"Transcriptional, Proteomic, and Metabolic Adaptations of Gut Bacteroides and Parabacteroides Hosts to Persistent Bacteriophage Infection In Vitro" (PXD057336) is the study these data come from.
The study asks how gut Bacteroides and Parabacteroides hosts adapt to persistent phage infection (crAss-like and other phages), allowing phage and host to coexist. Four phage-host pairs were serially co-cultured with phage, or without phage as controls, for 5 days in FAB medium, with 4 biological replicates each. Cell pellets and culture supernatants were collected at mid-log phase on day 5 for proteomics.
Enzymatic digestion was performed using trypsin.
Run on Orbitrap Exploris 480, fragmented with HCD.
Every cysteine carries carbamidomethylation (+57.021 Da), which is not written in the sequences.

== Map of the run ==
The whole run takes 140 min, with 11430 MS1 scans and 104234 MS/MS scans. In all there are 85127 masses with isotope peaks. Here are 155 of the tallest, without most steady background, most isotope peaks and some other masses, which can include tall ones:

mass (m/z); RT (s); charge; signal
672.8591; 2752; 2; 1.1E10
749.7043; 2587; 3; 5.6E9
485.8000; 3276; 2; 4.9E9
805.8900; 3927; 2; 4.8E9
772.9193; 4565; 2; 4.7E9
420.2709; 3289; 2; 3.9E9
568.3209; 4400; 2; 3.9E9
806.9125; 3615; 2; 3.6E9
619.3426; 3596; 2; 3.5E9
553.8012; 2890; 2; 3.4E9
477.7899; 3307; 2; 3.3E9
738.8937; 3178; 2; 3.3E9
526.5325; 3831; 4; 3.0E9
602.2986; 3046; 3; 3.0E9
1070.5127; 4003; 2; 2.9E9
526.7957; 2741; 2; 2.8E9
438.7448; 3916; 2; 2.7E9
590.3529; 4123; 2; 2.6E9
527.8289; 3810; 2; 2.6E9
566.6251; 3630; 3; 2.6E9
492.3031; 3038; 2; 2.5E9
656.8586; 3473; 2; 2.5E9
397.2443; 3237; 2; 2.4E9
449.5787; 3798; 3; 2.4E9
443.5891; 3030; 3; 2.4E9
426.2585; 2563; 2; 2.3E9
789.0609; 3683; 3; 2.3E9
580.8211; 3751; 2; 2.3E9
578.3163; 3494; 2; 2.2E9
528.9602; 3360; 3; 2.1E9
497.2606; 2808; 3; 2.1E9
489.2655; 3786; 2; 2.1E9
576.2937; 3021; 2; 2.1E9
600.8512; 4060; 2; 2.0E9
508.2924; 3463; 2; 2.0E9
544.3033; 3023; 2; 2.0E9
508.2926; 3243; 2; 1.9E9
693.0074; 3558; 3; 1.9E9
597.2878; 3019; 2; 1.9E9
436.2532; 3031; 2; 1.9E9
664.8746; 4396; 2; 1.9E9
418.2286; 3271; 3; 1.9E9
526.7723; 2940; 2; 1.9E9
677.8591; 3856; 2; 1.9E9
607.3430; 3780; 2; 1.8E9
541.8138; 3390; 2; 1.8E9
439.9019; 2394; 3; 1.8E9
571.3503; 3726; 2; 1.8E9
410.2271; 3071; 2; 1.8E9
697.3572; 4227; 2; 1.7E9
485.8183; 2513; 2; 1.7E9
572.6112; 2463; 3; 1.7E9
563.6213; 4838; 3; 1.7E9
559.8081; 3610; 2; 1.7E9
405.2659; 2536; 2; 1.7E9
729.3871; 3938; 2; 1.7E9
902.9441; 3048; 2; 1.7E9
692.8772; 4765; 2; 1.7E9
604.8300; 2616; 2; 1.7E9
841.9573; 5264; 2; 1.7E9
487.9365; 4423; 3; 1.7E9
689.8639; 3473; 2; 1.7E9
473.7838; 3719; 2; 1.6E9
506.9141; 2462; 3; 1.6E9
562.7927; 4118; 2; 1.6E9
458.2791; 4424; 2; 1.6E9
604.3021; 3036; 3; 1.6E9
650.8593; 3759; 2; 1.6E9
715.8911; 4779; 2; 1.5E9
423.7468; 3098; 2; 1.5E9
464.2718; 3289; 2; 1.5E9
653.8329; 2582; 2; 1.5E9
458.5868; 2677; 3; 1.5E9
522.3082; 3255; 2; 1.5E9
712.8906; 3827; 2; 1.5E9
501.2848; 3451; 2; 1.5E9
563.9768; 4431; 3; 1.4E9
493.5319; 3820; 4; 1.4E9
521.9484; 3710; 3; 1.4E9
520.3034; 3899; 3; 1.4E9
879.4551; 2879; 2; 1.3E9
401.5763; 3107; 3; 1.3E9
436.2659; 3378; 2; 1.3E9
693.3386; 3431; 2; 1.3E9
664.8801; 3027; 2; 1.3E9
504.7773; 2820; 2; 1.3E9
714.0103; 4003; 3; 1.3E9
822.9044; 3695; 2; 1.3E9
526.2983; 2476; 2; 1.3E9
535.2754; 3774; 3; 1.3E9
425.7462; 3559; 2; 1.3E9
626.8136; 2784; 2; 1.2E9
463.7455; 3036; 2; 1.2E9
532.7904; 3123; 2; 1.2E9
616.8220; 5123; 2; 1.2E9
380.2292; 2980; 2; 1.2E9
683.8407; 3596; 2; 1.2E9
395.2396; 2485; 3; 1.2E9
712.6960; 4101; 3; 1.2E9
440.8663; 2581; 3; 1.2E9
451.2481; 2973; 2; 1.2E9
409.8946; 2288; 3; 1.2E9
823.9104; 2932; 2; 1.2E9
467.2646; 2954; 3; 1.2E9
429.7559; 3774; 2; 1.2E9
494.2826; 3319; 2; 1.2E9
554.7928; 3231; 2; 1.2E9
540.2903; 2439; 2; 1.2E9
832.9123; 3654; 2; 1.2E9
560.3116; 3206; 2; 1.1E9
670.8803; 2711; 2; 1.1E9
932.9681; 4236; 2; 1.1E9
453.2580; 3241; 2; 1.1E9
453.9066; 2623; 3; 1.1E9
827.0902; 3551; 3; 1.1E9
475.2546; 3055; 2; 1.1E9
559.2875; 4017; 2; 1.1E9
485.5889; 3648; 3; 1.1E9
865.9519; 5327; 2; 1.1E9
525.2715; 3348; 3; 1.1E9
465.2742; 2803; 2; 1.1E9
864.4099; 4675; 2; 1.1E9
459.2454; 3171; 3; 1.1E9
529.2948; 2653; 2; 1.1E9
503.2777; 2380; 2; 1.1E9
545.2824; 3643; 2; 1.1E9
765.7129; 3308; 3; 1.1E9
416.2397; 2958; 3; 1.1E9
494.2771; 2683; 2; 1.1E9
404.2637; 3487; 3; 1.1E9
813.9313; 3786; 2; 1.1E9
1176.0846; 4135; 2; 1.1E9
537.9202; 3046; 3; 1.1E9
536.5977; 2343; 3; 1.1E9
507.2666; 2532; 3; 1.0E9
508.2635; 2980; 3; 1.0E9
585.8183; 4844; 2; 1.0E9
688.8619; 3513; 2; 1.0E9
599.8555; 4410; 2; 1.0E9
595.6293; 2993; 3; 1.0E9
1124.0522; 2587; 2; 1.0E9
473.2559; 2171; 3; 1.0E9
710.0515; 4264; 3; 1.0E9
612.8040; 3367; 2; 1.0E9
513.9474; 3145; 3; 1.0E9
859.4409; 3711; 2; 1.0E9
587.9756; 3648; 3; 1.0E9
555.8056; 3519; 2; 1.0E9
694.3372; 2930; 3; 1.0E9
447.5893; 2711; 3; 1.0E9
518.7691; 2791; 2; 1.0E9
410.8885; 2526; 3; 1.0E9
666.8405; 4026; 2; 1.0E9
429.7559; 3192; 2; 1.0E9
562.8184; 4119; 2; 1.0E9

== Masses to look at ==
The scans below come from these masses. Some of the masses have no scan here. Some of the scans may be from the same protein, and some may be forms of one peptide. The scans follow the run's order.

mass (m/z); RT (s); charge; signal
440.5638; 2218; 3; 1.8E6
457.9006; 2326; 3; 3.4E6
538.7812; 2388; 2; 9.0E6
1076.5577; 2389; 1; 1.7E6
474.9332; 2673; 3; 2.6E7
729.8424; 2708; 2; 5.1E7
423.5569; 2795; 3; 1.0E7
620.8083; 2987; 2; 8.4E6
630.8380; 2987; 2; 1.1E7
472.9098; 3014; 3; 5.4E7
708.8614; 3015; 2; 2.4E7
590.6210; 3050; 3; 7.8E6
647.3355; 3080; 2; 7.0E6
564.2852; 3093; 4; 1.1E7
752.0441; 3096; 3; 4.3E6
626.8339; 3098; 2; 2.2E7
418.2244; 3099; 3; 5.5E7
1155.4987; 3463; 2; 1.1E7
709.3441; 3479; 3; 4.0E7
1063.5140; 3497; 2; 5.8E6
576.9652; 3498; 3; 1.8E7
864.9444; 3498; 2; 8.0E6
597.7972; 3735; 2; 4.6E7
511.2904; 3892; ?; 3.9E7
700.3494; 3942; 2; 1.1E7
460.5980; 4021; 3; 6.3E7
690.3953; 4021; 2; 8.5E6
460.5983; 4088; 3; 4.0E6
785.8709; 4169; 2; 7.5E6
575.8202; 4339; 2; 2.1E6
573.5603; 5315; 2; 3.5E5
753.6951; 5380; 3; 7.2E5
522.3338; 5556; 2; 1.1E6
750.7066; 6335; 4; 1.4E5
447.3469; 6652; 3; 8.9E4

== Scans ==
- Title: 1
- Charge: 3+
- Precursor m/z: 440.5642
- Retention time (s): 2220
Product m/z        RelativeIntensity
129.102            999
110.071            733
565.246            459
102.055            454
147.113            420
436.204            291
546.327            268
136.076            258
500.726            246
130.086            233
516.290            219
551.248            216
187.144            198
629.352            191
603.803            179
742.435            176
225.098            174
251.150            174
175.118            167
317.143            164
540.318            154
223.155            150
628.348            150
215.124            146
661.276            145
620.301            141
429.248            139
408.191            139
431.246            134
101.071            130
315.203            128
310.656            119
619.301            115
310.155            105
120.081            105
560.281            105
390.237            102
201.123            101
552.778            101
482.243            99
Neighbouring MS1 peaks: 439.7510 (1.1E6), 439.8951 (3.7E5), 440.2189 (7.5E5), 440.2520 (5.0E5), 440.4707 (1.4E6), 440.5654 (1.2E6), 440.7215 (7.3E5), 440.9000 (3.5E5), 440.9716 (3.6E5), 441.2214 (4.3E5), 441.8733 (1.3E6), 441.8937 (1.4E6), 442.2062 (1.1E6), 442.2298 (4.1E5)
Best hit: ISHCYIGVKDK
How sure: 99%
Peak identities: y1+ 147.113, y3+ 390.237, y5+ 546.327, y9++ 560.281, y10++ 603.803, b2+ 201.123, b5+ 661.276, y1-H2O+ 129.102, y1-NH3+ 130.086, imm. H 110.071, imm. Y 136.076

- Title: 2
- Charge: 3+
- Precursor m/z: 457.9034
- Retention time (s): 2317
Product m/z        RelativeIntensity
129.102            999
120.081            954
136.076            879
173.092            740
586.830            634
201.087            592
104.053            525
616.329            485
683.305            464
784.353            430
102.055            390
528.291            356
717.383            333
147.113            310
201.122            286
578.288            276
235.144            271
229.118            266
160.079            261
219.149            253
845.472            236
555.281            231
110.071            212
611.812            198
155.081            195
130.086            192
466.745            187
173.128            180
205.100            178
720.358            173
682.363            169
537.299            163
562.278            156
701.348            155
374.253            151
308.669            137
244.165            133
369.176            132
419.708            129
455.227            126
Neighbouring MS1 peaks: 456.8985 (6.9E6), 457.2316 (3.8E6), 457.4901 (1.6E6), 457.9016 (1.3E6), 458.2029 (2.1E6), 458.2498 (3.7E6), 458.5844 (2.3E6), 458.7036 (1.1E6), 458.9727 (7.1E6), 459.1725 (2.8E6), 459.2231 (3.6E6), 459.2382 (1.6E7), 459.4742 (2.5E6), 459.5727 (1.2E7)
Best hit: YVTVAHGGHGAFR
How sure: 90%
Peak identities: y7+ 701.348, y8++ 419.708, y9++ 455.227, y11++ 555.281, a2+ 235.144, imm. H 110.071, imm. F 120.081, imm. Y 136.076

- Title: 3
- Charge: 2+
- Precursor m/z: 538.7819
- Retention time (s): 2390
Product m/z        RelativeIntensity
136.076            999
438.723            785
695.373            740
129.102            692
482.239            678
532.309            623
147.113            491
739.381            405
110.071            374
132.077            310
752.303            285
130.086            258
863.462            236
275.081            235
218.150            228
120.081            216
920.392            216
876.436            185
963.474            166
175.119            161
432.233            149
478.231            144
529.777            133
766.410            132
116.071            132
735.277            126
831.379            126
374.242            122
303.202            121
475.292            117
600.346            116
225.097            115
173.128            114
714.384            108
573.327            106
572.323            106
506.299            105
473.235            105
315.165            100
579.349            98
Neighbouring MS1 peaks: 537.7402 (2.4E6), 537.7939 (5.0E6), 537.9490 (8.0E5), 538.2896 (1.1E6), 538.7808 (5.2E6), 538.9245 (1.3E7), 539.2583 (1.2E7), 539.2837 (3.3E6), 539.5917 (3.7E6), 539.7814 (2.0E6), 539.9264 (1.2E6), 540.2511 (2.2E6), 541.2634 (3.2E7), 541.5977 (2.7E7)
Relative to scan 1, this peptide measures about 243.12 Da lighter. The peaks in common include that scan's y1+. Shifted by that mass, divided by the ion's charge: that scan's y5+ to 303.202 (y3+ here), y9++ to 438.723 (y7++ here), y10++ to 482.239 (y8++ here).
Best hit: ISHCYIGVK
How sure: 99%
Peak identities: y1+ 147.113, y3+ 303.202, y5+ 579.349, y6+ 739.381, y7+ 876.436, y7++ 438.723, y8+ 963.474, y8++ 482.239, b7+ 831.379, y1-H2O+ 129.102, y1-NH3+ 130.086, y8-H2O++ 473.235, a2+ 173.128, precursor-H2O++ 529.777, internal SH 225.097, imm. H 110.071, imm. Y 136.076
Apparently also in the isolation window: NCYKADPAYGTGVAK, charge 3, m/z 538.92; its peaks: y2+ 218.150, b2+ 275.081, y4+ 374.242, y6+ 532.309, y7+ 695.373, b6+ 752.303, y8+ 766.410, y9+ 863.462, b8+ 920.392

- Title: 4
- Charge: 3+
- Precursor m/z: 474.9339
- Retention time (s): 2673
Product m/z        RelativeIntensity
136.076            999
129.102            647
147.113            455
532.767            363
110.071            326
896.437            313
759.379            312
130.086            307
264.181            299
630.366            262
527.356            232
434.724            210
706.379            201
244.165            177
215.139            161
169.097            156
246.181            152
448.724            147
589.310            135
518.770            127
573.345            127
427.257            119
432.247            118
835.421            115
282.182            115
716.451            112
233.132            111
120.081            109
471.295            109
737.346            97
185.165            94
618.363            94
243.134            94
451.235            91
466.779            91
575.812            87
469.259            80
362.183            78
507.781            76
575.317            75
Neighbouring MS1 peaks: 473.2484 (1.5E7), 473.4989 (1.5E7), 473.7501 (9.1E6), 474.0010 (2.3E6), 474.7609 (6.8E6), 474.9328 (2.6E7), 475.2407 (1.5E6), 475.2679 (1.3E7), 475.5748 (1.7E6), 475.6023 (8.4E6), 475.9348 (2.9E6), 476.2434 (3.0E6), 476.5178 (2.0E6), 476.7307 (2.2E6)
Best hit: YNIRPDHPAIVK
How sure: 99%
Peak identities: y1+ 147.113, y2+ 246.181, y5+ 527.356, y5++ 264.181, y10++ 573.345, y11++ 630.366, b6+ 759.379, b7+ 896.437, b7++ 448.724, b9++ 532.767, b10++ 589.310, y1-H2O+ 129.102, y1-NH3+ 130.086, precursor-NH3+++ 469.259, internal PA 169.097, internal PAI 282.182, imm. H 110.071, imm. Y 136.076

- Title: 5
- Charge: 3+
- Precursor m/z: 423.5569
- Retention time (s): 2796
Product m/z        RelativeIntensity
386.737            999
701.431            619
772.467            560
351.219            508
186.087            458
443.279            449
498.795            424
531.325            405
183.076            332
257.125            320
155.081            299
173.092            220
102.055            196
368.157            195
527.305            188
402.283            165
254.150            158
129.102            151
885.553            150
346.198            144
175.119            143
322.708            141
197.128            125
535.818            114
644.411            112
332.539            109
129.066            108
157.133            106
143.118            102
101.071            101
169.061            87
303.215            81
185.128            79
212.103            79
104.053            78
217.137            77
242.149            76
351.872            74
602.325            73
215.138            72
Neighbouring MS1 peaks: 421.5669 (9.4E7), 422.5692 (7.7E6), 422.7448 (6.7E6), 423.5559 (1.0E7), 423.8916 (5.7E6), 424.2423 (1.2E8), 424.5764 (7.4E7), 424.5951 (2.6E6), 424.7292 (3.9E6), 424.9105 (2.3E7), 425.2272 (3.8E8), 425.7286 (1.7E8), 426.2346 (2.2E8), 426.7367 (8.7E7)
Best hit: M[Oxidation]QTIVEEFKK
How sure: 60%
Peak identities: y1-H2O+ 129.102, b2-CH4SO+ 212.103, imm. Q 101.071, imm. E 102.055, imm. M 104.053

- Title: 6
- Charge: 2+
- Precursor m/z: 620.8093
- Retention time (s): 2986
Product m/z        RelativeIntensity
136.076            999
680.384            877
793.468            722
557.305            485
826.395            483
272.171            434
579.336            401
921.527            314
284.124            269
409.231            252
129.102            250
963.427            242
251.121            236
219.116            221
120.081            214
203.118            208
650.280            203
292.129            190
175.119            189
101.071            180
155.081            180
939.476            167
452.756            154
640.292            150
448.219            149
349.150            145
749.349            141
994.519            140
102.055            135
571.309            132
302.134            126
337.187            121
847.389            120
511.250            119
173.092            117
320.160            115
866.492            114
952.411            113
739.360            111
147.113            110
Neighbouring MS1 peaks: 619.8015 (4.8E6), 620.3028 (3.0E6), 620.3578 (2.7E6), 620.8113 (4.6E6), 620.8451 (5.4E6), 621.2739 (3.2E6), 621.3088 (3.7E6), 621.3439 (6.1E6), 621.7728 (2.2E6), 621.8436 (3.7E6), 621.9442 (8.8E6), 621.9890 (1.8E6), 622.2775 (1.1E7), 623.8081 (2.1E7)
Best hit: ATEISVEGYSGK
How sure: 99%
Peak identities: y1+ 147.113, y5+ 511.250, y6+ 640.292, y7+ 739.360, y8+ 826.395, y9+ 939.476, b2+ 173.092, b3+ 302.134, y1-H2O+ 129.102, b2-H2O+ 155.081, b3-H2O+ 284.124, imm. E 102.055, imm. Y 136.076
Apparently also in the isolation window: VGYQLTGIHPR, charge 2, m/z 620.84; its peaks: y1+ 175.119, y2+ 272.171, b3+ 320.160, y3+ 409.231, b4+ 448.219, y5+ 579.336, y6+ 680.384, y7+ 793.468, y8+ 921.527

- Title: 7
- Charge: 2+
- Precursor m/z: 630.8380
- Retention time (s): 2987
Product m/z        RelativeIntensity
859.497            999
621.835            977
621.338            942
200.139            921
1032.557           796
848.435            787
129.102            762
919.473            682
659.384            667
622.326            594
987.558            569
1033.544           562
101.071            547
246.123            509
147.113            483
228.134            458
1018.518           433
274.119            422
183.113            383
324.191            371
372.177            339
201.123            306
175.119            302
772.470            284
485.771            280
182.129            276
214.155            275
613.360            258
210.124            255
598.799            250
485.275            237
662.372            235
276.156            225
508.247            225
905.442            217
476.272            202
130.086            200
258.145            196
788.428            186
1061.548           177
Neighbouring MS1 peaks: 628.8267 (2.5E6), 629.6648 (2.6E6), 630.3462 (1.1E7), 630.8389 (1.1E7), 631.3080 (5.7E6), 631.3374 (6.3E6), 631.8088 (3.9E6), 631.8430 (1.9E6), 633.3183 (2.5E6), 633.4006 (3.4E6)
Best hit: SWQSLGGIEKR
How sure: 99%
Peak identities: y1+ 175.119, y6+ 659.384, y7+ 772.470, y8+ 859.497, y9+ 987.558, b2+ 274.119, y9-H2O++ 485.275, y9-NH3++ 485.771, a2+ 246.123, precursor-H2O++ 621.835, precursor-NH3++ 622.326, internal SLG 258.145, imm. Q 101.071
Apparently also in the isolation window: QVLAGESVTVEK, charge 2, m/z 630.35; its peaks: y1+ 147.113, b2+ 228.134, y2+ 276.156, y4+ 476.272, y6+ 662.372, y8+ 848.435, y9+ 919.473, y10+ 1032.557

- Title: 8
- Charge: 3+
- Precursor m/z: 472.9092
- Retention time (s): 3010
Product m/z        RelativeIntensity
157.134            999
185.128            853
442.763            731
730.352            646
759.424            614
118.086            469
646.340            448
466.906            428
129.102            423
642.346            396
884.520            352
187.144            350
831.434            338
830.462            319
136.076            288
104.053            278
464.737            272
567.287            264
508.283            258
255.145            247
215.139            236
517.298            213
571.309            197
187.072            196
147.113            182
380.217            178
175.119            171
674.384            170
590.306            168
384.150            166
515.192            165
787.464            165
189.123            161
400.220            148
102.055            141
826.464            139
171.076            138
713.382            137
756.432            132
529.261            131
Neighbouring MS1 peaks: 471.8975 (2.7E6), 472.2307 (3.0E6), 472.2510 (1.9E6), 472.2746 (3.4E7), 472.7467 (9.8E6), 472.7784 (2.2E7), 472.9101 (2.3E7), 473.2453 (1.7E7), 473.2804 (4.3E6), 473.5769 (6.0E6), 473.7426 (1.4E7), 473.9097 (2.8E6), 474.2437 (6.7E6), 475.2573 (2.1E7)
Best hit: QSGEMPLERLEK
How sure: 90%
Peak identities: y1+ 147.113, y5+ 674.384, y6+ 787.464, y7+ 884.520, y7++ 442.763, y8++ 508.283, y1-H2O+ 129.102, b4-H2O+ 384.150, b5-H2O+ 515.192, precursor-H2O+++ 466.906, imm. E 102.055, imm. M 104.053
Apparently also in the isolation window: LAIEKEAAV, charge 2, m/z 472.28; its peaks: y1+ 118.086, b2+ 185.128, y2+ 189.123, y5+ 517.298, y6+ 646.340, y7+ 759.424, b8+ 826.464, y8+ 830.462

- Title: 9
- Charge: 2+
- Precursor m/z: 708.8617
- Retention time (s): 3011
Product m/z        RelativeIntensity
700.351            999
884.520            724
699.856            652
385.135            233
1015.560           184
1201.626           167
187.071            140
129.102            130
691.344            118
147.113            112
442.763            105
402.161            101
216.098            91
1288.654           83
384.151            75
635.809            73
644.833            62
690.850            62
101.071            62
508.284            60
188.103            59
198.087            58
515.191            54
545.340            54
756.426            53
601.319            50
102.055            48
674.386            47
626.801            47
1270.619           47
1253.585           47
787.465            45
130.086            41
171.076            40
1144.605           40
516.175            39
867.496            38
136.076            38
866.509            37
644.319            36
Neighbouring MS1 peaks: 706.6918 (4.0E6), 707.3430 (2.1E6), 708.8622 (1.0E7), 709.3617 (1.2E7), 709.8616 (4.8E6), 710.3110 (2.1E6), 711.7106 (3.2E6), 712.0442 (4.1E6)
Same neutral mass as scan 8, in a different charge state and at about the same time. Recurring here: scan 8's y1+, y5+, y6+, y7+, y7++ and y8++.
Best hit: QSGEMPLERLEK
How sure: 99%
Peak identities: y1+ 147.113, y4+ 545.340, y5+ 674.386, y6+ 787.465, y7+ 884.520, y7++ 442.763, y8+ 1015.560, y8++ 508.284, y9+ 1144.605, y10+ 1201.626, y10++ 601.319, y11+ 1288.654, y11++ 644.833, b2+ 216.098, b4+ 402.161, b11+ 1270.619, b11++ 635.809, y1-H2O+ 129.102, y1-NH3+ 130.086, y7-H2O+ 866.509, y7-NH3+ 867.496, b2-H2O+ 198.087, b4-H2O+ 384.151, b4-NH3+ 385.135, b5-H2O+ 515.191, b5-NH3+ 516.175, b11-NH3+ 1253.585, b11-H2O++ 626.801, a1+ 101.071, a2+ 188.103, precursor-H2O++ 699.856, precursor-NH3++ 700.351, internal GE 187.071, imm. E 102.055

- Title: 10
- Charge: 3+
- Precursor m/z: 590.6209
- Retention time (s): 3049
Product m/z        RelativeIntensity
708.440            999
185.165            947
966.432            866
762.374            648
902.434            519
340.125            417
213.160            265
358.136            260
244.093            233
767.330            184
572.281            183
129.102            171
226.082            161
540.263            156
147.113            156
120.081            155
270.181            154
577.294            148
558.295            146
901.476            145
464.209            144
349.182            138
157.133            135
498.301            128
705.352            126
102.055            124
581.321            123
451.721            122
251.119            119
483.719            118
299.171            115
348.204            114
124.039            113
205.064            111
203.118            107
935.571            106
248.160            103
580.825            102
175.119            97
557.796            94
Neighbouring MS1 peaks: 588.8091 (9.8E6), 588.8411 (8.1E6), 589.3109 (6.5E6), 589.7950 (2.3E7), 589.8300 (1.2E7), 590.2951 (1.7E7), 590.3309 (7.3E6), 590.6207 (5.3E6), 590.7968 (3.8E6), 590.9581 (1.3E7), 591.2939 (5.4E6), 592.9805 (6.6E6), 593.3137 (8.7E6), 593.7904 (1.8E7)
Best hit: KVGFSASPCNTPDYVK
How sure: 60%
Peak identities: y1+ 147.113, y1-H2O+ 129.102, y6-NH3+ 705.352, imm. F 120.081
Apparently also in the isolation window: VIGM[Oxidation]GGALDSSR, charge 2, m/z 589.79; its peaks: y1+ 175.119, b2+ 213.160, b3+ 270.181, y3+ 349.182, y4+ 464.209, y5+ 577.294, y8+ 762.374, y10+ 966.432

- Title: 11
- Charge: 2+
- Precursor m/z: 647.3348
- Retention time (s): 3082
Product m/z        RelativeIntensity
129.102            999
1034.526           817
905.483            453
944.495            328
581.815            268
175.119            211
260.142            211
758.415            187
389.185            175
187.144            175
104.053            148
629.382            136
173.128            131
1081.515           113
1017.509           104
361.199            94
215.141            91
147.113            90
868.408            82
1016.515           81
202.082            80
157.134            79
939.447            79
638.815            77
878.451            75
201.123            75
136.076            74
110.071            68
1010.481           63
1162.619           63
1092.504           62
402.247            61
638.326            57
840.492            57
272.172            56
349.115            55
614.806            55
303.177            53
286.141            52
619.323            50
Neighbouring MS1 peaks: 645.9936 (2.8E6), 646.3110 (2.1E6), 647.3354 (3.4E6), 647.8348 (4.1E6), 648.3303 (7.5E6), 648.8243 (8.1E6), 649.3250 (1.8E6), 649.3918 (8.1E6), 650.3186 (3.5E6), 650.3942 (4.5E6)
Best hit: MKEFENLVQR
How sure: 99%
Peak identities: y1+ 175.119, y2+ 303.177, y3+ 402.247, y6+ 758.415, y7+ 905.483, y8+ 1034.526, y9+ 1162.619, y9++ 581.815, b2+ 260.142, b3+ 389.185, y8-H2O+ 1016.515, y8-NH3+ 1017.509, precursor-H2O++ 638.326, precursor-NH3++ 638.815, imm. M 104.053
Apparently also in the isolation window: TLAAASSLGM[Oxidation]TEK, charge 2, m/z 648.33; its peaks: y1+ 147.113, y8+ 868.408, y9+ 939.447, y10+ 1010.481, y11+ 1081.515

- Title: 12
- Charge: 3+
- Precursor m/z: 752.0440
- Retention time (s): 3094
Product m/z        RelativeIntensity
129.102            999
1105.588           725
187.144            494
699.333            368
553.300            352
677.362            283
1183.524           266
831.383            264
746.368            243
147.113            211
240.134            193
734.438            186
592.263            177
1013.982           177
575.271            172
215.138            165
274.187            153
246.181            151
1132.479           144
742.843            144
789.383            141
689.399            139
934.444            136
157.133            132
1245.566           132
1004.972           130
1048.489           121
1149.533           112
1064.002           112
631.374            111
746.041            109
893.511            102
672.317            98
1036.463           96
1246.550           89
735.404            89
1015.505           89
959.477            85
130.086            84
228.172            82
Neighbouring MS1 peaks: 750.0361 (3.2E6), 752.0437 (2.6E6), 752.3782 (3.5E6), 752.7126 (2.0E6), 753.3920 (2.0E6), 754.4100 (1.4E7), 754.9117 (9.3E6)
Best hit: KVGFSASPCNTPDYVKQEVK
How sure: 90%
Peak identities: y1+ 147.113, y2+ 246.181, y5+ 631.374, y7+ 893.511, y9+ 1105.588, y9++ 553.300, y13++ 789.383, y18++ 1013.982, b2+ 228.172, b7+ 677.362, b9+ 934.444, b10+ 1048.489, b11+ 1149.533, b11++ 575.271, b18++ 1004.972, y1-H2O+ 129.102, y1-NH3+ 130.086, precursor-H2O+++ 746.041, precursor-NH3+++ 746.368

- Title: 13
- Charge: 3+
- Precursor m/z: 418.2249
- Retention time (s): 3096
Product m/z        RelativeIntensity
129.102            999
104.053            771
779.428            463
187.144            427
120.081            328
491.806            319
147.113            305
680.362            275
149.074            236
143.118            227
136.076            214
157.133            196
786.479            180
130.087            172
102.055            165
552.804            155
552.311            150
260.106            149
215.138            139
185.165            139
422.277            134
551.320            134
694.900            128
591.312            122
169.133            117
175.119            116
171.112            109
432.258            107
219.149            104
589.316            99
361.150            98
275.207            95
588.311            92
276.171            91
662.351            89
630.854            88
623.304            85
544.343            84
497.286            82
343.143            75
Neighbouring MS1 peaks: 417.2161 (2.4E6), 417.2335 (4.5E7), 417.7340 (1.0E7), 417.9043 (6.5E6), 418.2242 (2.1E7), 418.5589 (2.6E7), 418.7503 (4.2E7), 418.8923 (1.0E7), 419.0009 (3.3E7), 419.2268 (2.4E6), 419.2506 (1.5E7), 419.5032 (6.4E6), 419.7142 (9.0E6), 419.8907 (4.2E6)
Best hit: MQTIVEEFKK
How sure: 99%
Peak identities: y1+ 147.113, y2+ 275.207, y3+ 422.277, y4+ 551.320, y5+ 680.362, y6+ 779.428, y8++ 497.286, b2+ 260.106, b3+ 361.150, y1-H2O+ 129.102, y1-NH3+ 130.087, y5-H2O+ 662.351, y9-H2O++ 552.311, y9-NH3++ 552.804, b3-H2O+ 343.143, internal TI-CO 187.144, internal TI 215.138, internal FK 276.171, imm. E 102.055, imm. M 104.053, imm. F 120.081

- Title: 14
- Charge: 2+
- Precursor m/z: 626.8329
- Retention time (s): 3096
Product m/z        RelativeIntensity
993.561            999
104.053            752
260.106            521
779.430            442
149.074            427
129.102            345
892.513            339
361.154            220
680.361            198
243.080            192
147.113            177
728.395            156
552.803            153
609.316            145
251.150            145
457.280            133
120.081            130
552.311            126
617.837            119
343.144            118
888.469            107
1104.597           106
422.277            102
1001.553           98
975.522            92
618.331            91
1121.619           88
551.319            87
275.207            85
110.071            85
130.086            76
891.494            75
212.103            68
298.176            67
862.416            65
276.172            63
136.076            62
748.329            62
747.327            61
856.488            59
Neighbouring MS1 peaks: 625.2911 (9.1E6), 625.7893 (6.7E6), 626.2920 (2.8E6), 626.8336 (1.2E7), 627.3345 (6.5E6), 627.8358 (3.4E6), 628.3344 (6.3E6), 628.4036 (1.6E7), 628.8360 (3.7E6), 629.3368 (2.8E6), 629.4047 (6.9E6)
Same neutral mass as scan 13, in a different charge state and at about the same time. The peaks in common include scan 13's b2+, b3+, y1+, y2+, y3+, y4+, y5+ and y6+.
Best hit: MQTIVEEFKK
How sure: 99%
Peak identities: y1+ 147.113, y2+ 275.207, y3+ 422.277, y4+ 551.319, y5+ 680.361, y6+ 779.430, y7+ 892.513, y8+ 993.561, y9+ 1121.619, b2+ 260.106, b3+ 361.154, y1-H2O+ 129.102, y1-NH3+ 130.086, y9-NH3+ 1104.597, y9-H2O++ 552.311, y9-NH3++ 552.803, b2-NH3+ 243.080, b3-H2O+ 343.144, internal FK 276.172, imm. M 104.053, imm. F 120.081

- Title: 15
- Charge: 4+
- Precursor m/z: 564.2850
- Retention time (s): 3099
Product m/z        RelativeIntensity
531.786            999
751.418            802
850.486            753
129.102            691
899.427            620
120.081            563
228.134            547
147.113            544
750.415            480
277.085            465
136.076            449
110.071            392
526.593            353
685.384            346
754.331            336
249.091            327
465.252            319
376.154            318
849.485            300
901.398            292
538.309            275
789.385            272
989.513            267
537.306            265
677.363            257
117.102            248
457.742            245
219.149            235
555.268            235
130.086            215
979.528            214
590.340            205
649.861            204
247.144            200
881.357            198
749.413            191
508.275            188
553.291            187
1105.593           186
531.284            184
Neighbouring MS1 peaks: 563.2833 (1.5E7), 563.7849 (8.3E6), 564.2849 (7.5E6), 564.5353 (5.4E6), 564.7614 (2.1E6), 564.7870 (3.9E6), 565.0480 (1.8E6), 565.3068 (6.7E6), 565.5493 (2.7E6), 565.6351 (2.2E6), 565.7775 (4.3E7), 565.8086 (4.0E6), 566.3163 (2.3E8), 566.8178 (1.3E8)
The same neutral mass as scan 12, in a different charge state and at about the same time. The peaks in common include scan 12's b7+, y1+, y9+, y9++ and y13++.
Best hit: KVGFSASPCNTPDYVKQEVK
How sure: 60%
Peak identities: y1+ 147.113, y9+ 1105.593, y9++ 553.291, y13++ 789.385, y13+++ 526.593, b7+ 677.363, y1-H2O+ 129.102, y1-NH3+ 130.086, b14-NH3++ 754.331, imm. F 120.081, imm. Y 136.076
Apparently also in the isolation window: M[Oxidation]EVNVYNIK, charge 2, m/z 563.28; its peaks: b2+ 277.085, b3+ 376.154, y4+ 537.306, y6+ 750.415, y7+ 849.485

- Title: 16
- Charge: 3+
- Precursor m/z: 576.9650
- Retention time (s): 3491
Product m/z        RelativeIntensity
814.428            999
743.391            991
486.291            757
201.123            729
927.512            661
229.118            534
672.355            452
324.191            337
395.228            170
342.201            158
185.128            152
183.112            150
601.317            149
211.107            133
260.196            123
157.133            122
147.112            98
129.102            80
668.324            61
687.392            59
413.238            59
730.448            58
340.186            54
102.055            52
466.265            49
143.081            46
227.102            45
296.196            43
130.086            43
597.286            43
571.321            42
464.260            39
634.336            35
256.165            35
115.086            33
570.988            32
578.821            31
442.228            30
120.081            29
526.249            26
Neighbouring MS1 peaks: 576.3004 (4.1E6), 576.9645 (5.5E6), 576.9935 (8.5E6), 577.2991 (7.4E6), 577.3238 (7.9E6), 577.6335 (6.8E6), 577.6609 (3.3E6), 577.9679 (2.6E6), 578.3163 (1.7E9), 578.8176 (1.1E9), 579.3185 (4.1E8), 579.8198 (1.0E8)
Best hit: ESDLQTSTHPPYLIK
How sure: 90%
Peak identities: y1+ 147.112, y2+ 260.196, y6+ 730.448, y10++ 578.821, y1-H2O+ 129.102, y1-NH3+ 130.086, y11-NH3++ 634.336, a1+ 102.055

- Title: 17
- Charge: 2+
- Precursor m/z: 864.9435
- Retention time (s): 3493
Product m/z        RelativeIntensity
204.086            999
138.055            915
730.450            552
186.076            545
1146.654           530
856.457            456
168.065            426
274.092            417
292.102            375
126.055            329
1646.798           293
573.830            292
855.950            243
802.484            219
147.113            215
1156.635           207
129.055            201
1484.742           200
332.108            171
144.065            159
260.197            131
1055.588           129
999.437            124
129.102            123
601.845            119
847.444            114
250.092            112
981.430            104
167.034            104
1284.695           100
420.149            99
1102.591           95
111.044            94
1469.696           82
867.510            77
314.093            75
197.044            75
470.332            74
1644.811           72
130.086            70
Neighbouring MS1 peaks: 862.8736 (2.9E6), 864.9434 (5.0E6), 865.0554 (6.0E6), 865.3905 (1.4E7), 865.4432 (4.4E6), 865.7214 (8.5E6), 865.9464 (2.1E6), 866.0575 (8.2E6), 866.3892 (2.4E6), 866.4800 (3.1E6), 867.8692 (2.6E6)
Same neutral mass as scan 16, in a different charge state and at about the same time. The peaks in common include scan 16's y1+, y2+ and y6+.
Best hit: ESDLQTSTHPPYLIK
How sure: 99%
Peak identities: y1+ 147.113, y2+ 260.197, y6+ 730.450, y7+ 867.510, y9+ 1055.588, y10+ 1156.635, y11+ 1284.695, b3+ 332.108, b9+ 999.437, b13+ 1469.696, y1-H2O+ 129.102, y1-NH3+ 130.086, b9-H2O+ 981.430

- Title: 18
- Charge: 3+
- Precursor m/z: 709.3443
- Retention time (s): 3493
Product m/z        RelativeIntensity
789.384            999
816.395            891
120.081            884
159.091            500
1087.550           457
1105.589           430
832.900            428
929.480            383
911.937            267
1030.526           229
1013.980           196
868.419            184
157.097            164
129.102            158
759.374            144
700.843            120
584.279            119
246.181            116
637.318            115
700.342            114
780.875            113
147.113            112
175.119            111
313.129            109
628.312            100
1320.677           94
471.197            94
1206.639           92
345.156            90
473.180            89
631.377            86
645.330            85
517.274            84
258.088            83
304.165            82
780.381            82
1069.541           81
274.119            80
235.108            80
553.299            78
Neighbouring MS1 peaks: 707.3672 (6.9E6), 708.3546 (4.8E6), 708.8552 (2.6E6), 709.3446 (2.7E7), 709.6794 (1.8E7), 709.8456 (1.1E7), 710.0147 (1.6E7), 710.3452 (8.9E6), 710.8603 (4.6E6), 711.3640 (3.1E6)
Relative to scan 12, this peptide measures about 128.10 Da lighter. The peaks in common include that scan's y1+, y2+, y5+, y9+, y9++, y13++ and y18++.
Best hit: VGFSASPCNTPDYVKQEVK
How sure: 99%
Peak identities: y1+ 147.113, y2+ 246.181, y5+ 631.377, y9+ 1105.589, y9++ 553.299, y10+ 1206.639, y11+ 1320.677, y13++ 789.384, y14++ 832.900, y15++ 868.419, y16++ 911.937, y18++ 1013.980, b2+ 157.097, b3+ 304.165, y13-H2O++ 780.381, y13-NH3++ 780.875, b7-H2O+ 628.312, a2+ 129.102, internal FS 235.108, internal PC 258.088, internal PCNT 473.180, imm. F 120.081
Apparently also in the isolation window: GSWGTLGNQNLDR, charge 2, m/z 709.34; its peaks: y1+ 175.119, y4+ 517.274, y5+ 645.330, y6+ 759.374, y7+ 816.395, y8+ 929.480, y9+ 1030.526, y10+ 1087.550

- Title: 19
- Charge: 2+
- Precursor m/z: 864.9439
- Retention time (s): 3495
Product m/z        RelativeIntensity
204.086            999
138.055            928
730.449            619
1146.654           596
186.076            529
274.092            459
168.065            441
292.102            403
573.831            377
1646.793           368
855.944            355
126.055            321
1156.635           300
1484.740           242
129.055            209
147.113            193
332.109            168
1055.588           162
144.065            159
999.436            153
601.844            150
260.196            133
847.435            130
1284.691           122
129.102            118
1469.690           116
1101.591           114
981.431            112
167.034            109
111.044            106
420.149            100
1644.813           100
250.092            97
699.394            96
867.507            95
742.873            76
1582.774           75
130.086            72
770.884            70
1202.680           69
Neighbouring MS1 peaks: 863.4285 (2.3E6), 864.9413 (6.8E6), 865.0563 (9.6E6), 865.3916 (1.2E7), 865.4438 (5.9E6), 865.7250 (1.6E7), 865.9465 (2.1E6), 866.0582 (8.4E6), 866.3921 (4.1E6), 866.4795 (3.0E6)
The same neutral mass as scan 16, at another charge and at about the same time. Shared peaks include that scan's y1+, y2+ and y6+.
Best hit: ESDLQTSTHPPYLIK
How sure: 99%
Peak identities: y1+ 147.113, y2+ 260.196, y6+ 730.449, y7+ 867.507, y9+ 1055.588, y10+ 1156.635, y11+ 1284.691, y12++ 699.394, b3+ 332.109, b9+ 999.436, b13+ 1469.690, b14+ 1582.774, y1-H2O+ 129.102, y1-NH3+ 130.086, b9-H2O+ 981.431, precursor-H2O++ 855.944

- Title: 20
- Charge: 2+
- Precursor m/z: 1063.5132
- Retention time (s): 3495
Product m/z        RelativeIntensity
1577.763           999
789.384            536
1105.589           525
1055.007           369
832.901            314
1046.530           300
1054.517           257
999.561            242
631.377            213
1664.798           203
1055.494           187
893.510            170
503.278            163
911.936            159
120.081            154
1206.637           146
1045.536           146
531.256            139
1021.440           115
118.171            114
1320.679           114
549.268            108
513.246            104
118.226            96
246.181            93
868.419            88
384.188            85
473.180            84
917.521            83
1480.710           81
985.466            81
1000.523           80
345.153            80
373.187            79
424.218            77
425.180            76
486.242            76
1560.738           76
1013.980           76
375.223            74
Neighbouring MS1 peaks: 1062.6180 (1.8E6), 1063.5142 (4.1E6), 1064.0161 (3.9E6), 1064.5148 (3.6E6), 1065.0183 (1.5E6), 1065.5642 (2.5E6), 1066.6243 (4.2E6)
Same neutral mass as scan 18, in a different charge state and at about the same time. The peaks in common include scan 18's y9+, y10+, y11+, y13++, y14++, y15++, y16++ and y18++.
Best hit: VGFSASPCNTPDYVKQEVK
How sure: 99%
Peak identities: y2+ 246.181, y3+ 375.223, y4+ 503.278, y5+ 631.377, y7+ 893.510, y9+ 1105.589, y10+ 1206.637, y11+ 1320.679, y12+ 1480.710, y13+ 1577.763, y13++ 789.384, y14+ 1664.798, y14++ 832.901, y15++ 868.419, y16++ 911.936, y17++ 985.466, y18++ 1013.980, b6+ 549.268, b10+ 1021.440, y13-NH3+ 1560.738, b4-H2O+ 373.187, b6-H2O+ 531.256, precursor-H2O++ 1054.517, precursor-NH3++ 1055.007, internal PCNT 473.180, imm. F 120.081

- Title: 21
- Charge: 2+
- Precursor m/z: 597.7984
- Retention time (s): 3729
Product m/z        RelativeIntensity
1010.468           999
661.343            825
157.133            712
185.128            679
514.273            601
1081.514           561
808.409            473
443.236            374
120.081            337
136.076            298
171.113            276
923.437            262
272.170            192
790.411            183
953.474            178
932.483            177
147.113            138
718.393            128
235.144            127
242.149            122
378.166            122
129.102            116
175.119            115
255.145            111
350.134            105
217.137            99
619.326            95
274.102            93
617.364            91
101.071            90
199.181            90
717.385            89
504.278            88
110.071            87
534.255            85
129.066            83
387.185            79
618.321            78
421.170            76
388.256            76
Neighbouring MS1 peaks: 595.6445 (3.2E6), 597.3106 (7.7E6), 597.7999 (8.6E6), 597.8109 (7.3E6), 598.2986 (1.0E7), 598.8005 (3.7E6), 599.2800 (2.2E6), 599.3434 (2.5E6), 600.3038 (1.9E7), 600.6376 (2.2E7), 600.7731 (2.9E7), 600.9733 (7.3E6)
Best hit: IASDFFAGNPR
How sure: 99%
Peak identities: y1+ 175.119, y2+ 272.170, y4+ 443.236, y5+ 514.273, y6+ 661.343, y7+ 808.409, y9+ 1010.468, y10+ 1081.514, b2+ 185.128, b4+ 387.185, b5+ 534.255, y2-NH3+ 255.145, a2+ 157.133, internal AG-CO 101.071, internal AG 129.066, internal ASD 274.102, internal SDF 350.134, internal ASDF 421.170, imm. F 120.081
Apparently also in the isolation window: LGAYECILQK, charge 2, m/z 597.81; its peaks: y1+ 147.113, b2+ 171.113, b3+ 242.149, y3+ 388.256, y6+ 790.411, y7+ 953.474

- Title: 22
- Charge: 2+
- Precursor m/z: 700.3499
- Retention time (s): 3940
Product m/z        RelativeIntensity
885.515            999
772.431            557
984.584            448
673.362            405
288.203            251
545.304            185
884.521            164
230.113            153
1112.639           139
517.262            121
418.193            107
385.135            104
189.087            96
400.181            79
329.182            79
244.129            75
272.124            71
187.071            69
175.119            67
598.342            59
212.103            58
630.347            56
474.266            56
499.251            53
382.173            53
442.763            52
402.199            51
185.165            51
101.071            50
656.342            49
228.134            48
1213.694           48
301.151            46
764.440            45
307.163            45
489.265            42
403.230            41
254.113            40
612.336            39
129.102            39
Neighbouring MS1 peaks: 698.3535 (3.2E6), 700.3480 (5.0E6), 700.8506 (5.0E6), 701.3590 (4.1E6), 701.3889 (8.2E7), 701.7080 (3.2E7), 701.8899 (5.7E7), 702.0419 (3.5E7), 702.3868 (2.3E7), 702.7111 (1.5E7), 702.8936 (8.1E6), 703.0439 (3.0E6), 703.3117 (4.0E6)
Against scan 9, the neutral mass is about 17.02 Da lighter. The peaks in common include scan 9's y7+ and y7++. Shifted by that mass: that scan's b4+ to 385.135.
Best hit: [Gln->pyro-Glu]-QSGEMPLERLEK
How sure: 60%
Peak identities: y7+ 884.521, y7++ 442.763, b4+ 385.135, y1-H2O+ 129.102, imm. Q 101.071

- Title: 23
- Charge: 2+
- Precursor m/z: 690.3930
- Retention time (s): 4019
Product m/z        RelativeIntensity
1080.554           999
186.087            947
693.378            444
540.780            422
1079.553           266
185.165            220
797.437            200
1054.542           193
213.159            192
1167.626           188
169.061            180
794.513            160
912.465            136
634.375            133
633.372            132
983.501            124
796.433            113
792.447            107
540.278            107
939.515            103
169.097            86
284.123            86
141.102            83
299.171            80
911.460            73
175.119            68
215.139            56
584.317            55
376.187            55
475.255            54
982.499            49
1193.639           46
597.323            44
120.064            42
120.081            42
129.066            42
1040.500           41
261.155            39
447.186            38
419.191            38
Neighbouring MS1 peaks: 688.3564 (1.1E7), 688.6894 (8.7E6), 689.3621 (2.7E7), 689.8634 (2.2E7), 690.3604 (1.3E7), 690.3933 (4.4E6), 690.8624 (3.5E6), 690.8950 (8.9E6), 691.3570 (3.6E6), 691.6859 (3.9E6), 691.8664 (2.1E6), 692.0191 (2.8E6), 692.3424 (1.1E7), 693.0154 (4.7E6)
Best hit: VIIDFVPNHVAR
How sure: 99%
Peak identities: y1+ 175.119, y6+ 693.378, y7+ 792.447, y8+ 939.515, y9+ 1054.542, y10+ 1167.626, y10++ 584.317, b2+ 213.159, a2+ 185.165, internal IDF 376.187, internal IDFV 475.255, imm. F 120.081
Apparently also in the isolation window: GQIPADYPYVVR, charge 2, m/z 689.36; its peaks: b2+ 186.087, b3+ 299.171, y5+ 633.372, y6+ 796.433, y7+ 911.460, y8+ 982.499, y9+ 1079.553

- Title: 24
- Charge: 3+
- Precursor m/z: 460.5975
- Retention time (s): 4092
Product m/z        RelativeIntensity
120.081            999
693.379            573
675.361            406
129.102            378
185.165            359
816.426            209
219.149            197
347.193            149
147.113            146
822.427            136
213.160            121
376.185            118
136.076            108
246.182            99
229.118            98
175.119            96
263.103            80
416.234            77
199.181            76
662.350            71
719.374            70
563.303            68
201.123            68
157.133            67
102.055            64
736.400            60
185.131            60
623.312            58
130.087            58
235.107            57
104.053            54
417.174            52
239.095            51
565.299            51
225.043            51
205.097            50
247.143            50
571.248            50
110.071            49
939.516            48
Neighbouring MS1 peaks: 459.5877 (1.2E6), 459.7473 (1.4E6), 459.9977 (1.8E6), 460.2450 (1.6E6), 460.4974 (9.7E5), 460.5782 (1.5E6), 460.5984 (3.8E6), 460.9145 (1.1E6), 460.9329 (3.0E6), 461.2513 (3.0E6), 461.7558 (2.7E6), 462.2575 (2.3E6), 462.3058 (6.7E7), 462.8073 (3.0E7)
Same neutral mass as scan 23, at another charge. Recurring here: that scan's b2+, y1+, y6+ and y8+.
Best hit: VIIDFVPNHVAR
How sure: 90%
Peak identities: y1+ 175.119, y6+ 693.379, y6++ 347.193, y8+ 939.516, b2+ 213.160, a2+ 185.165, internal ID-CO 201.123, internal FV-CO 219.149, internal ID 229.118, internal DF-CO 235.107, internal FV 247.143, internal DF 263.103, internal IDF 376.185, imm. H 110.071, imm. F 120.081
Apparently also in the isolation window: FGMKVPGPGFDVK, charge 3, m/z 460.25; its peaks: y1+ 147.113, b2+ 205.097, y2+ 246.182, b5+ 563.303, y5+ 565.299, y6+ 662.350, y7+ 719.374, y8+ 816.426

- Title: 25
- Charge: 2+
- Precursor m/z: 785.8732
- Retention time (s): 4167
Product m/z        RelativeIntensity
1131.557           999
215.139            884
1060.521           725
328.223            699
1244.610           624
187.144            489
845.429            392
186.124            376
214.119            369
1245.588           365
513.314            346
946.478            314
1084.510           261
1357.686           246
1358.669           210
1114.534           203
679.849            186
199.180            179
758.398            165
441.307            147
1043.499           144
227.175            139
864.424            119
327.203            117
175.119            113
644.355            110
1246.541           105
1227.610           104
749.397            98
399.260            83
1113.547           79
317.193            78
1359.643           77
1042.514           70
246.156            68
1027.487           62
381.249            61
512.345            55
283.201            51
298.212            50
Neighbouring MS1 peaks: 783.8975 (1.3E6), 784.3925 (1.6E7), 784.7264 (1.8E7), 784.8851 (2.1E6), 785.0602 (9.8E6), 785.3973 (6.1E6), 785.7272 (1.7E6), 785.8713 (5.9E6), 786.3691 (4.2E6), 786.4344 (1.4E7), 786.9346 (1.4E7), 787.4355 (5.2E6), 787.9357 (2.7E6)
Best hit: NVICGYDSAMAITR
How sure: 99%
Peak identities: y1+ 175.119, y7+ 749.397, y8+ 864.424, y9+ 1027.487, y10+ 1084.510, b2+ 214.119, b3+ 327.203, y6-H2O+ 644.355, a2+ 186.124
Apparently also in the isolation window: TIIIANTSNMPVAAR, charge 2, m/z 786.43; its peaks: b2+ 215.139, y2+ 246.156, y3+ 317.193, b3+ 328.223, b4+ 441.307, b5+ 512.345, y5+ 513.314, y7+ 758.398, y8+ 845.429, y9+ 946.478, y10+ 1060.521, y11+ 1131.557

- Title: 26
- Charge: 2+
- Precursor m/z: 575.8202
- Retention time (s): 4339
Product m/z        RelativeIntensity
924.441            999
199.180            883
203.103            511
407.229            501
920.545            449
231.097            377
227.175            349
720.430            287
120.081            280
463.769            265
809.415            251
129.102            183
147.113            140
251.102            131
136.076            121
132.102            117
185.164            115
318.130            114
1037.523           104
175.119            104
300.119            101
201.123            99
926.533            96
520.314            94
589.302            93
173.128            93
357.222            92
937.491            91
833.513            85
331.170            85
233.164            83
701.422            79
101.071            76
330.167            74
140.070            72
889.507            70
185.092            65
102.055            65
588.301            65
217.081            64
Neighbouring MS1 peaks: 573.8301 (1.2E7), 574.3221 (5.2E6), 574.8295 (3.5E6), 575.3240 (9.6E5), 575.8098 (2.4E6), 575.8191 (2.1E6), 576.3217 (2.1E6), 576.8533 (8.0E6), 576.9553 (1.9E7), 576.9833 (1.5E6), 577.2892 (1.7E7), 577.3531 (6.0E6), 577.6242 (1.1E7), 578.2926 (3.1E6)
Best hit: TESISLLPYK
How sure: 99%
Peak identities: y1+ 147.113, y3+ 407.229, y4+ 520.314, y6+ 720.430, y7+ 833.513, y8+ 920.545, b2+ 231.097, b3+ 318.130, y1-H2O+ 129.102, b3-H2O+ 300.119, a2+ 203.103, internal ESI 330.167, imm. E 102.055, imm. Y 136.076

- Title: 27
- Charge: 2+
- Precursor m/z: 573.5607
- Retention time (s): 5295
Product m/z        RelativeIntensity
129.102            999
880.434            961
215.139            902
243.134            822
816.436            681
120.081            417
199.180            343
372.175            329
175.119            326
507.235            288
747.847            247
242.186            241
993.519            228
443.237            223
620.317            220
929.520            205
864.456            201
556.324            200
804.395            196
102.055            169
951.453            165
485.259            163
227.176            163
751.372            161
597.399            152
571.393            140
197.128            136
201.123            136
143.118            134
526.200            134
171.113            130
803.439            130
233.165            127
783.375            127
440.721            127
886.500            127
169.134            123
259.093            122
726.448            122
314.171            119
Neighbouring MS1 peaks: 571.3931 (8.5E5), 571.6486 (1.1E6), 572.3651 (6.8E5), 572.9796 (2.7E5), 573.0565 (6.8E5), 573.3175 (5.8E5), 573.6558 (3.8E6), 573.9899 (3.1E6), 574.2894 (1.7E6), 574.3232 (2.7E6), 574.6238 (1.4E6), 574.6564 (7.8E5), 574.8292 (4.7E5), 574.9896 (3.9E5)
Best hit: not identified
A peptide near this m/z would explain some peaks: IEELIKLPYLANM[Oxidation]R, charge 3, m/z 573.66; its peaks: y1+ 175.119, b2+ 243.134, b3+ 372.175, b4+ 485.259, y4+ 507.235, y5+ 620.317, y7+ 880.434, y8+ 993.519

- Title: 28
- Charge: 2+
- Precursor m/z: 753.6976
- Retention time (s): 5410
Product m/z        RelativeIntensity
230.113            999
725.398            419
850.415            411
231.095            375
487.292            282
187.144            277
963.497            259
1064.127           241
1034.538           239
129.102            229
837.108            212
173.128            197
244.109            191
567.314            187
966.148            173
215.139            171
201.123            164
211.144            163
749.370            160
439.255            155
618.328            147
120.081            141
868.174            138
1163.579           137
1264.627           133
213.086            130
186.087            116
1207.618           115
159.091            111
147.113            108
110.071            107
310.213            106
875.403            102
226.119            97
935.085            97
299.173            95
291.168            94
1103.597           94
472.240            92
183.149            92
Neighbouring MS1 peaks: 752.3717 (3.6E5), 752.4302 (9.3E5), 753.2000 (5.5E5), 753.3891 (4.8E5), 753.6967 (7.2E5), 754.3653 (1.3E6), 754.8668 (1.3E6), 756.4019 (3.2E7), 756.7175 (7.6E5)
Best hit: no confident match
A peptide near this m/z would explain some peaks: GWTEALTMMPVGSK, charge 2, m/z 754.36; its peaks: y1+ 147.113, b2+ 244.109, y3+ 291.168, y6+ 618.328, y7+ 749.370, y8+ 850.415, y9+ 963.497, y10+ 1034.538, y11+ 1163.579, y12+ 1264.627

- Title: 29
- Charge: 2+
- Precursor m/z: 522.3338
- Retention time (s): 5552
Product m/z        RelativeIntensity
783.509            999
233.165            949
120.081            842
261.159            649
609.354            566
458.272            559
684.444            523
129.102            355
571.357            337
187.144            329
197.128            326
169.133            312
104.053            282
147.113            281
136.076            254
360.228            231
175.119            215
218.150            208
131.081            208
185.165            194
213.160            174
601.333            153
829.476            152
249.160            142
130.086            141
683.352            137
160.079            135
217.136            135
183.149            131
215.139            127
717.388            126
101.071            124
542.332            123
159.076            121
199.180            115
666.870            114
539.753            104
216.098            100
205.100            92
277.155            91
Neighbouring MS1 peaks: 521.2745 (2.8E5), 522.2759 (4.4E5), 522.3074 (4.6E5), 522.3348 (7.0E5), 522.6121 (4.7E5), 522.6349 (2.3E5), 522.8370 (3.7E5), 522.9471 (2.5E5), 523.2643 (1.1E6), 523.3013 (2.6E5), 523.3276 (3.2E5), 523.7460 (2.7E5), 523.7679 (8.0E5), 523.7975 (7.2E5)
Best hit: FIVLLPVSR
How sure: 90%
Peak identities: y1+ 175.119, y4+ 458.272, y5+ 571.357, y6+ 684.444, y7+ 783.509, b2+ 261.159, b3+ 360.228, a2+ 233.165, internal PV-CO 169.133, internal IV-CO 185.165, internal PV 197.128, internal IV 213.160, imm. F 120.081

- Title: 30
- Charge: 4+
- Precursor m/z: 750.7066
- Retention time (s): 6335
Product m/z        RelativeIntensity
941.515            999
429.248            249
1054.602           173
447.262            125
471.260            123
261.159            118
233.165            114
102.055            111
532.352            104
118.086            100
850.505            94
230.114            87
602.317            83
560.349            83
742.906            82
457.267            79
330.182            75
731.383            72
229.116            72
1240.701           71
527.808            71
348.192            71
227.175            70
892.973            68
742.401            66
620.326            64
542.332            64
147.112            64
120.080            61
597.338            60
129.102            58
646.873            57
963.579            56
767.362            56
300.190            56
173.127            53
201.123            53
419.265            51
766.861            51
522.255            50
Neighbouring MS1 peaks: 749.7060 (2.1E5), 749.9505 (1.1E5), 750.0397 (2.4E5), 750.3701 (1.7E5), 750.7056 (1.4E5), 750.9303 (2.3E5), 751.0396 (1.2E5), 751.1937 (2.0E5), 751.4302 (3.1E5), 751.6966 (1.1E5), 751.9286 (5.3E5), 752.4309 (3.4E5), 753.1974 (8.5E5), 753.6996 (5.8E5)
Best hit: none found
A peptide near this m/z would explain some peaks: FLSVLPLGGNNITR, charge 2, m/z 750.93; its peaks: b2+ 261.159, b3+ 348.192, b4+ 447.262, b5+ 560.349, y7+ 731.383, y9+ 941.515, y10+ 1054.602, y12+ 1240.701

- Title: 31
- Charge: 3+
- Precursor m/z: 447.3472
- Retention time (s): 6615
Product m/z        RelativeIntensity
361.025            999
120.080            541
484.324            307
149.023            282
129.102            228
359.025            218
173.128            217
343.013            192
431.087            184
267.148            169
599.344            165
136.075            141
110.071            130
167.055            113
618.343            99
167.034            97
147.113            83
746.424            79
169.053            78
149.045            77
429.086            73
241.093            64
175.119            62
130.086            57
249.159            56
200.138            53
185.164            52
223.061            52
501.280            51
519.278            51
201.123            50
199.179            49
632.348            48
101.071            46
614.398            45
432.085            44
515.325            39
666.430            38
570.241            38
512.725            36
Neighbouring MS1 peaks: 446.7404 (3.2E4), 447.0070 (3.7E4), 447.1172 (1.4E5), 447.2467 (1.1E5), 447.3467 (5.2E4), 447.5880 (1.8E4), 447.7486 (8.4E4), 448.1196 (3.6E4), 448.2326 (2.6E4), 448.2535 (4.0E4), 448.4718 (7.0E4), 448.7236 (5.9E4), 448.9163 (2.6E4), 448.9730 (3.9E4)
Best hit: not identified

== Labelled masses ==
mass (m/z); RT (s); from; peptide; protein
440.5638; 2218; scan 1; ISHCYIGVKDK; 3-deoxy-D-manno-octulosonate 8-phosphate phosphatase KdsC (A0A415NDG0)
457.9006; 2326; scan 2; YVTVAHGGHGAFR; 3-deoxy-D-manno-octulosonate 8-phosphate phosphatase KdsC (A0A415NDG0)
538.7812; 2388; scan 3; ISHCYIGVK; 3-deoxy-D-manno-octulosonate 8-phosphate phosphatase KdsC (A0A415NDG0)
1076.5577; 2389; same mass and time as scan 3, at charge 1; ISHCYIGVK; 3-deoxy-D-manno-octulosonate 8-phosphate phosphatase KdsC (A0A415NDG0)
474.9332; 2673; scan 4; YNIRPDHPAIVK; tvaII
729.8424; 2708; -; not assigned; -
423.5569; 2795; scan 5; M[Oxidation]QTIVEEFKK (uncertain); Thioredoxin (A0A3E4KYB7), if the peptide is right
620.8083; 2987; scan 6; ATEISVEGYSGK; tvaII
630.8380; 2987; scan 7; SWQSLGGIEKR; tvaII
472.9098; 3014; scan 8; QSGEMPLERLEK; Thioredoxin (A0A3E4KYB7)
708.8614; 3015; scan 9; QSGEMPLERLEK; Thioredoxin (A0A3E4KYB7)
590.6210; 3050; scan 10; KVGFSASPCNTPDYVK (uncertain); 3-deoxy-D-manno-octulosonate 8-phosphate phosphatase KdsC (A0A415NDG0), if the peptide is right
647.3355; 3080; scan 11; MKEFENLVQR; tvaII
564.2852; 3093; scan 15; KVGFSASPCNTPDYVKQEVK (uncertain); 3-deoxy-D-manno-octulosonate 8-phosphate phosphatase KdsC (A0A415NDG0), if the peptide is right
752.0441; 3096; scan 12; KVGFSASPCNTPDYVKQEVK; 3-deoxy-D-manno-octulosonate 8-phosphate phosphatase KdsC (A0A415NDG0)
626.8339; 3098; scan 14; MQTIVEEFKK; Thioredoxin (A0A3E4KYB7)
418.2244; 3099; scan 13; MQTIVEEFKK; Thioredoxin (A0A3E4KYB7)
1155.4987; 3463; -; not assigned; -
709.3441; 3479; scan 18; VGFSASPCNTPDYVKQEVK; 3-deoxy-D-manno-octulosonate 8-phosphate phosphatase KdsC (A0A415NDG0)
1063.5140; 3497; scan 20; VGFSASPCNTPDYVKQEVK; 3-deoxy-D-manno-octulosonate 8-phosphate phosphatase KdsC (A0A415NDG0)
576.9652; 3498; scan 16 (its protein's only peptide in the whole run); ESDLQTSTHPPYLIK; Cell division protein FtsL (A0A6N2X2S7) (rests on one peptide)
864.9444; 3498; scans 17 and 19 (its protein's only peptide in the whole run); ESDLQTSTHPPYLIK; Cell division protein FtsL (A0A6N2X2S7) (rests on one peptide)
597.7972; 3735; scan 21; IASDFFAGNPR; tvaII
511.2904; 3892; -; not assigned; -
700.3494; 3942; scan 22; [Gln->pyro-Glu]-QSGEMPLERLEK (uncertain); Thioredoxin (A0A3E4KYB7), if the peptide is right
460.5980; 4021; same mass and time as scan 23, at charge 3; VIIDFVPNHVAR; tvaII
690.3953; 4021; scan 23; VIIDFVPNHVAR; tvaII
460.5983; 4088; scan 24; VIIDFVPNHVAR; tvaII
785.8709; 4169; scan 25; NVICGYDSAMAITR; tvaII
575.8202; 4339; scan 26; TESISLLPYK; tvaII
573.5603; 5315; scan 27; not assigned; -
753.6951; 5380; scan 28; not assigned; -
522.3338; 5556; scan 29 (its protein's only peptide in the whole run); FIVLLPVSR; histidine kinase (A0A6N2T6T8) (rests on one peptide)
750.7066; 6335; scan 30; not assigned; -
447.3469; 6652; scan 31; not assigned; -

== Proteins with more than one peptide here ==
- Scans 1, 2, 3, 12, 18 and 20: 5 peptides of 3-deoxy-D-manno-octulosonate 8-phosphate phosphatase KdsC (DWX27_21055, A0A415NDG0, Bacteroides intestinalis). These scans cover residues 69-79 and 112-144 of its 167 residues. Scans 10 and 15 may belong here too.
- Scans 4, 6, 7, 11, 21, 23, 24, 25 and 26: 8 peptides of Neopullulanase 2 (tvaII, A0A6N2TWD4, Bacteroides intestinalis). These scans cover residues 74-85, 112-121, 129-140, 322-346, 359-369 and 538-559 of its 565 residues.
- Scans 8, 9, 13 and 14: 2 peptides of Thioredoxin (DWX27_03425, A0A3E4KYB7, Bacteroides intestinalis). These scans cover residues 37-46 and 89-100 of its 107 residues. Scans 5 and 22 may belong here too.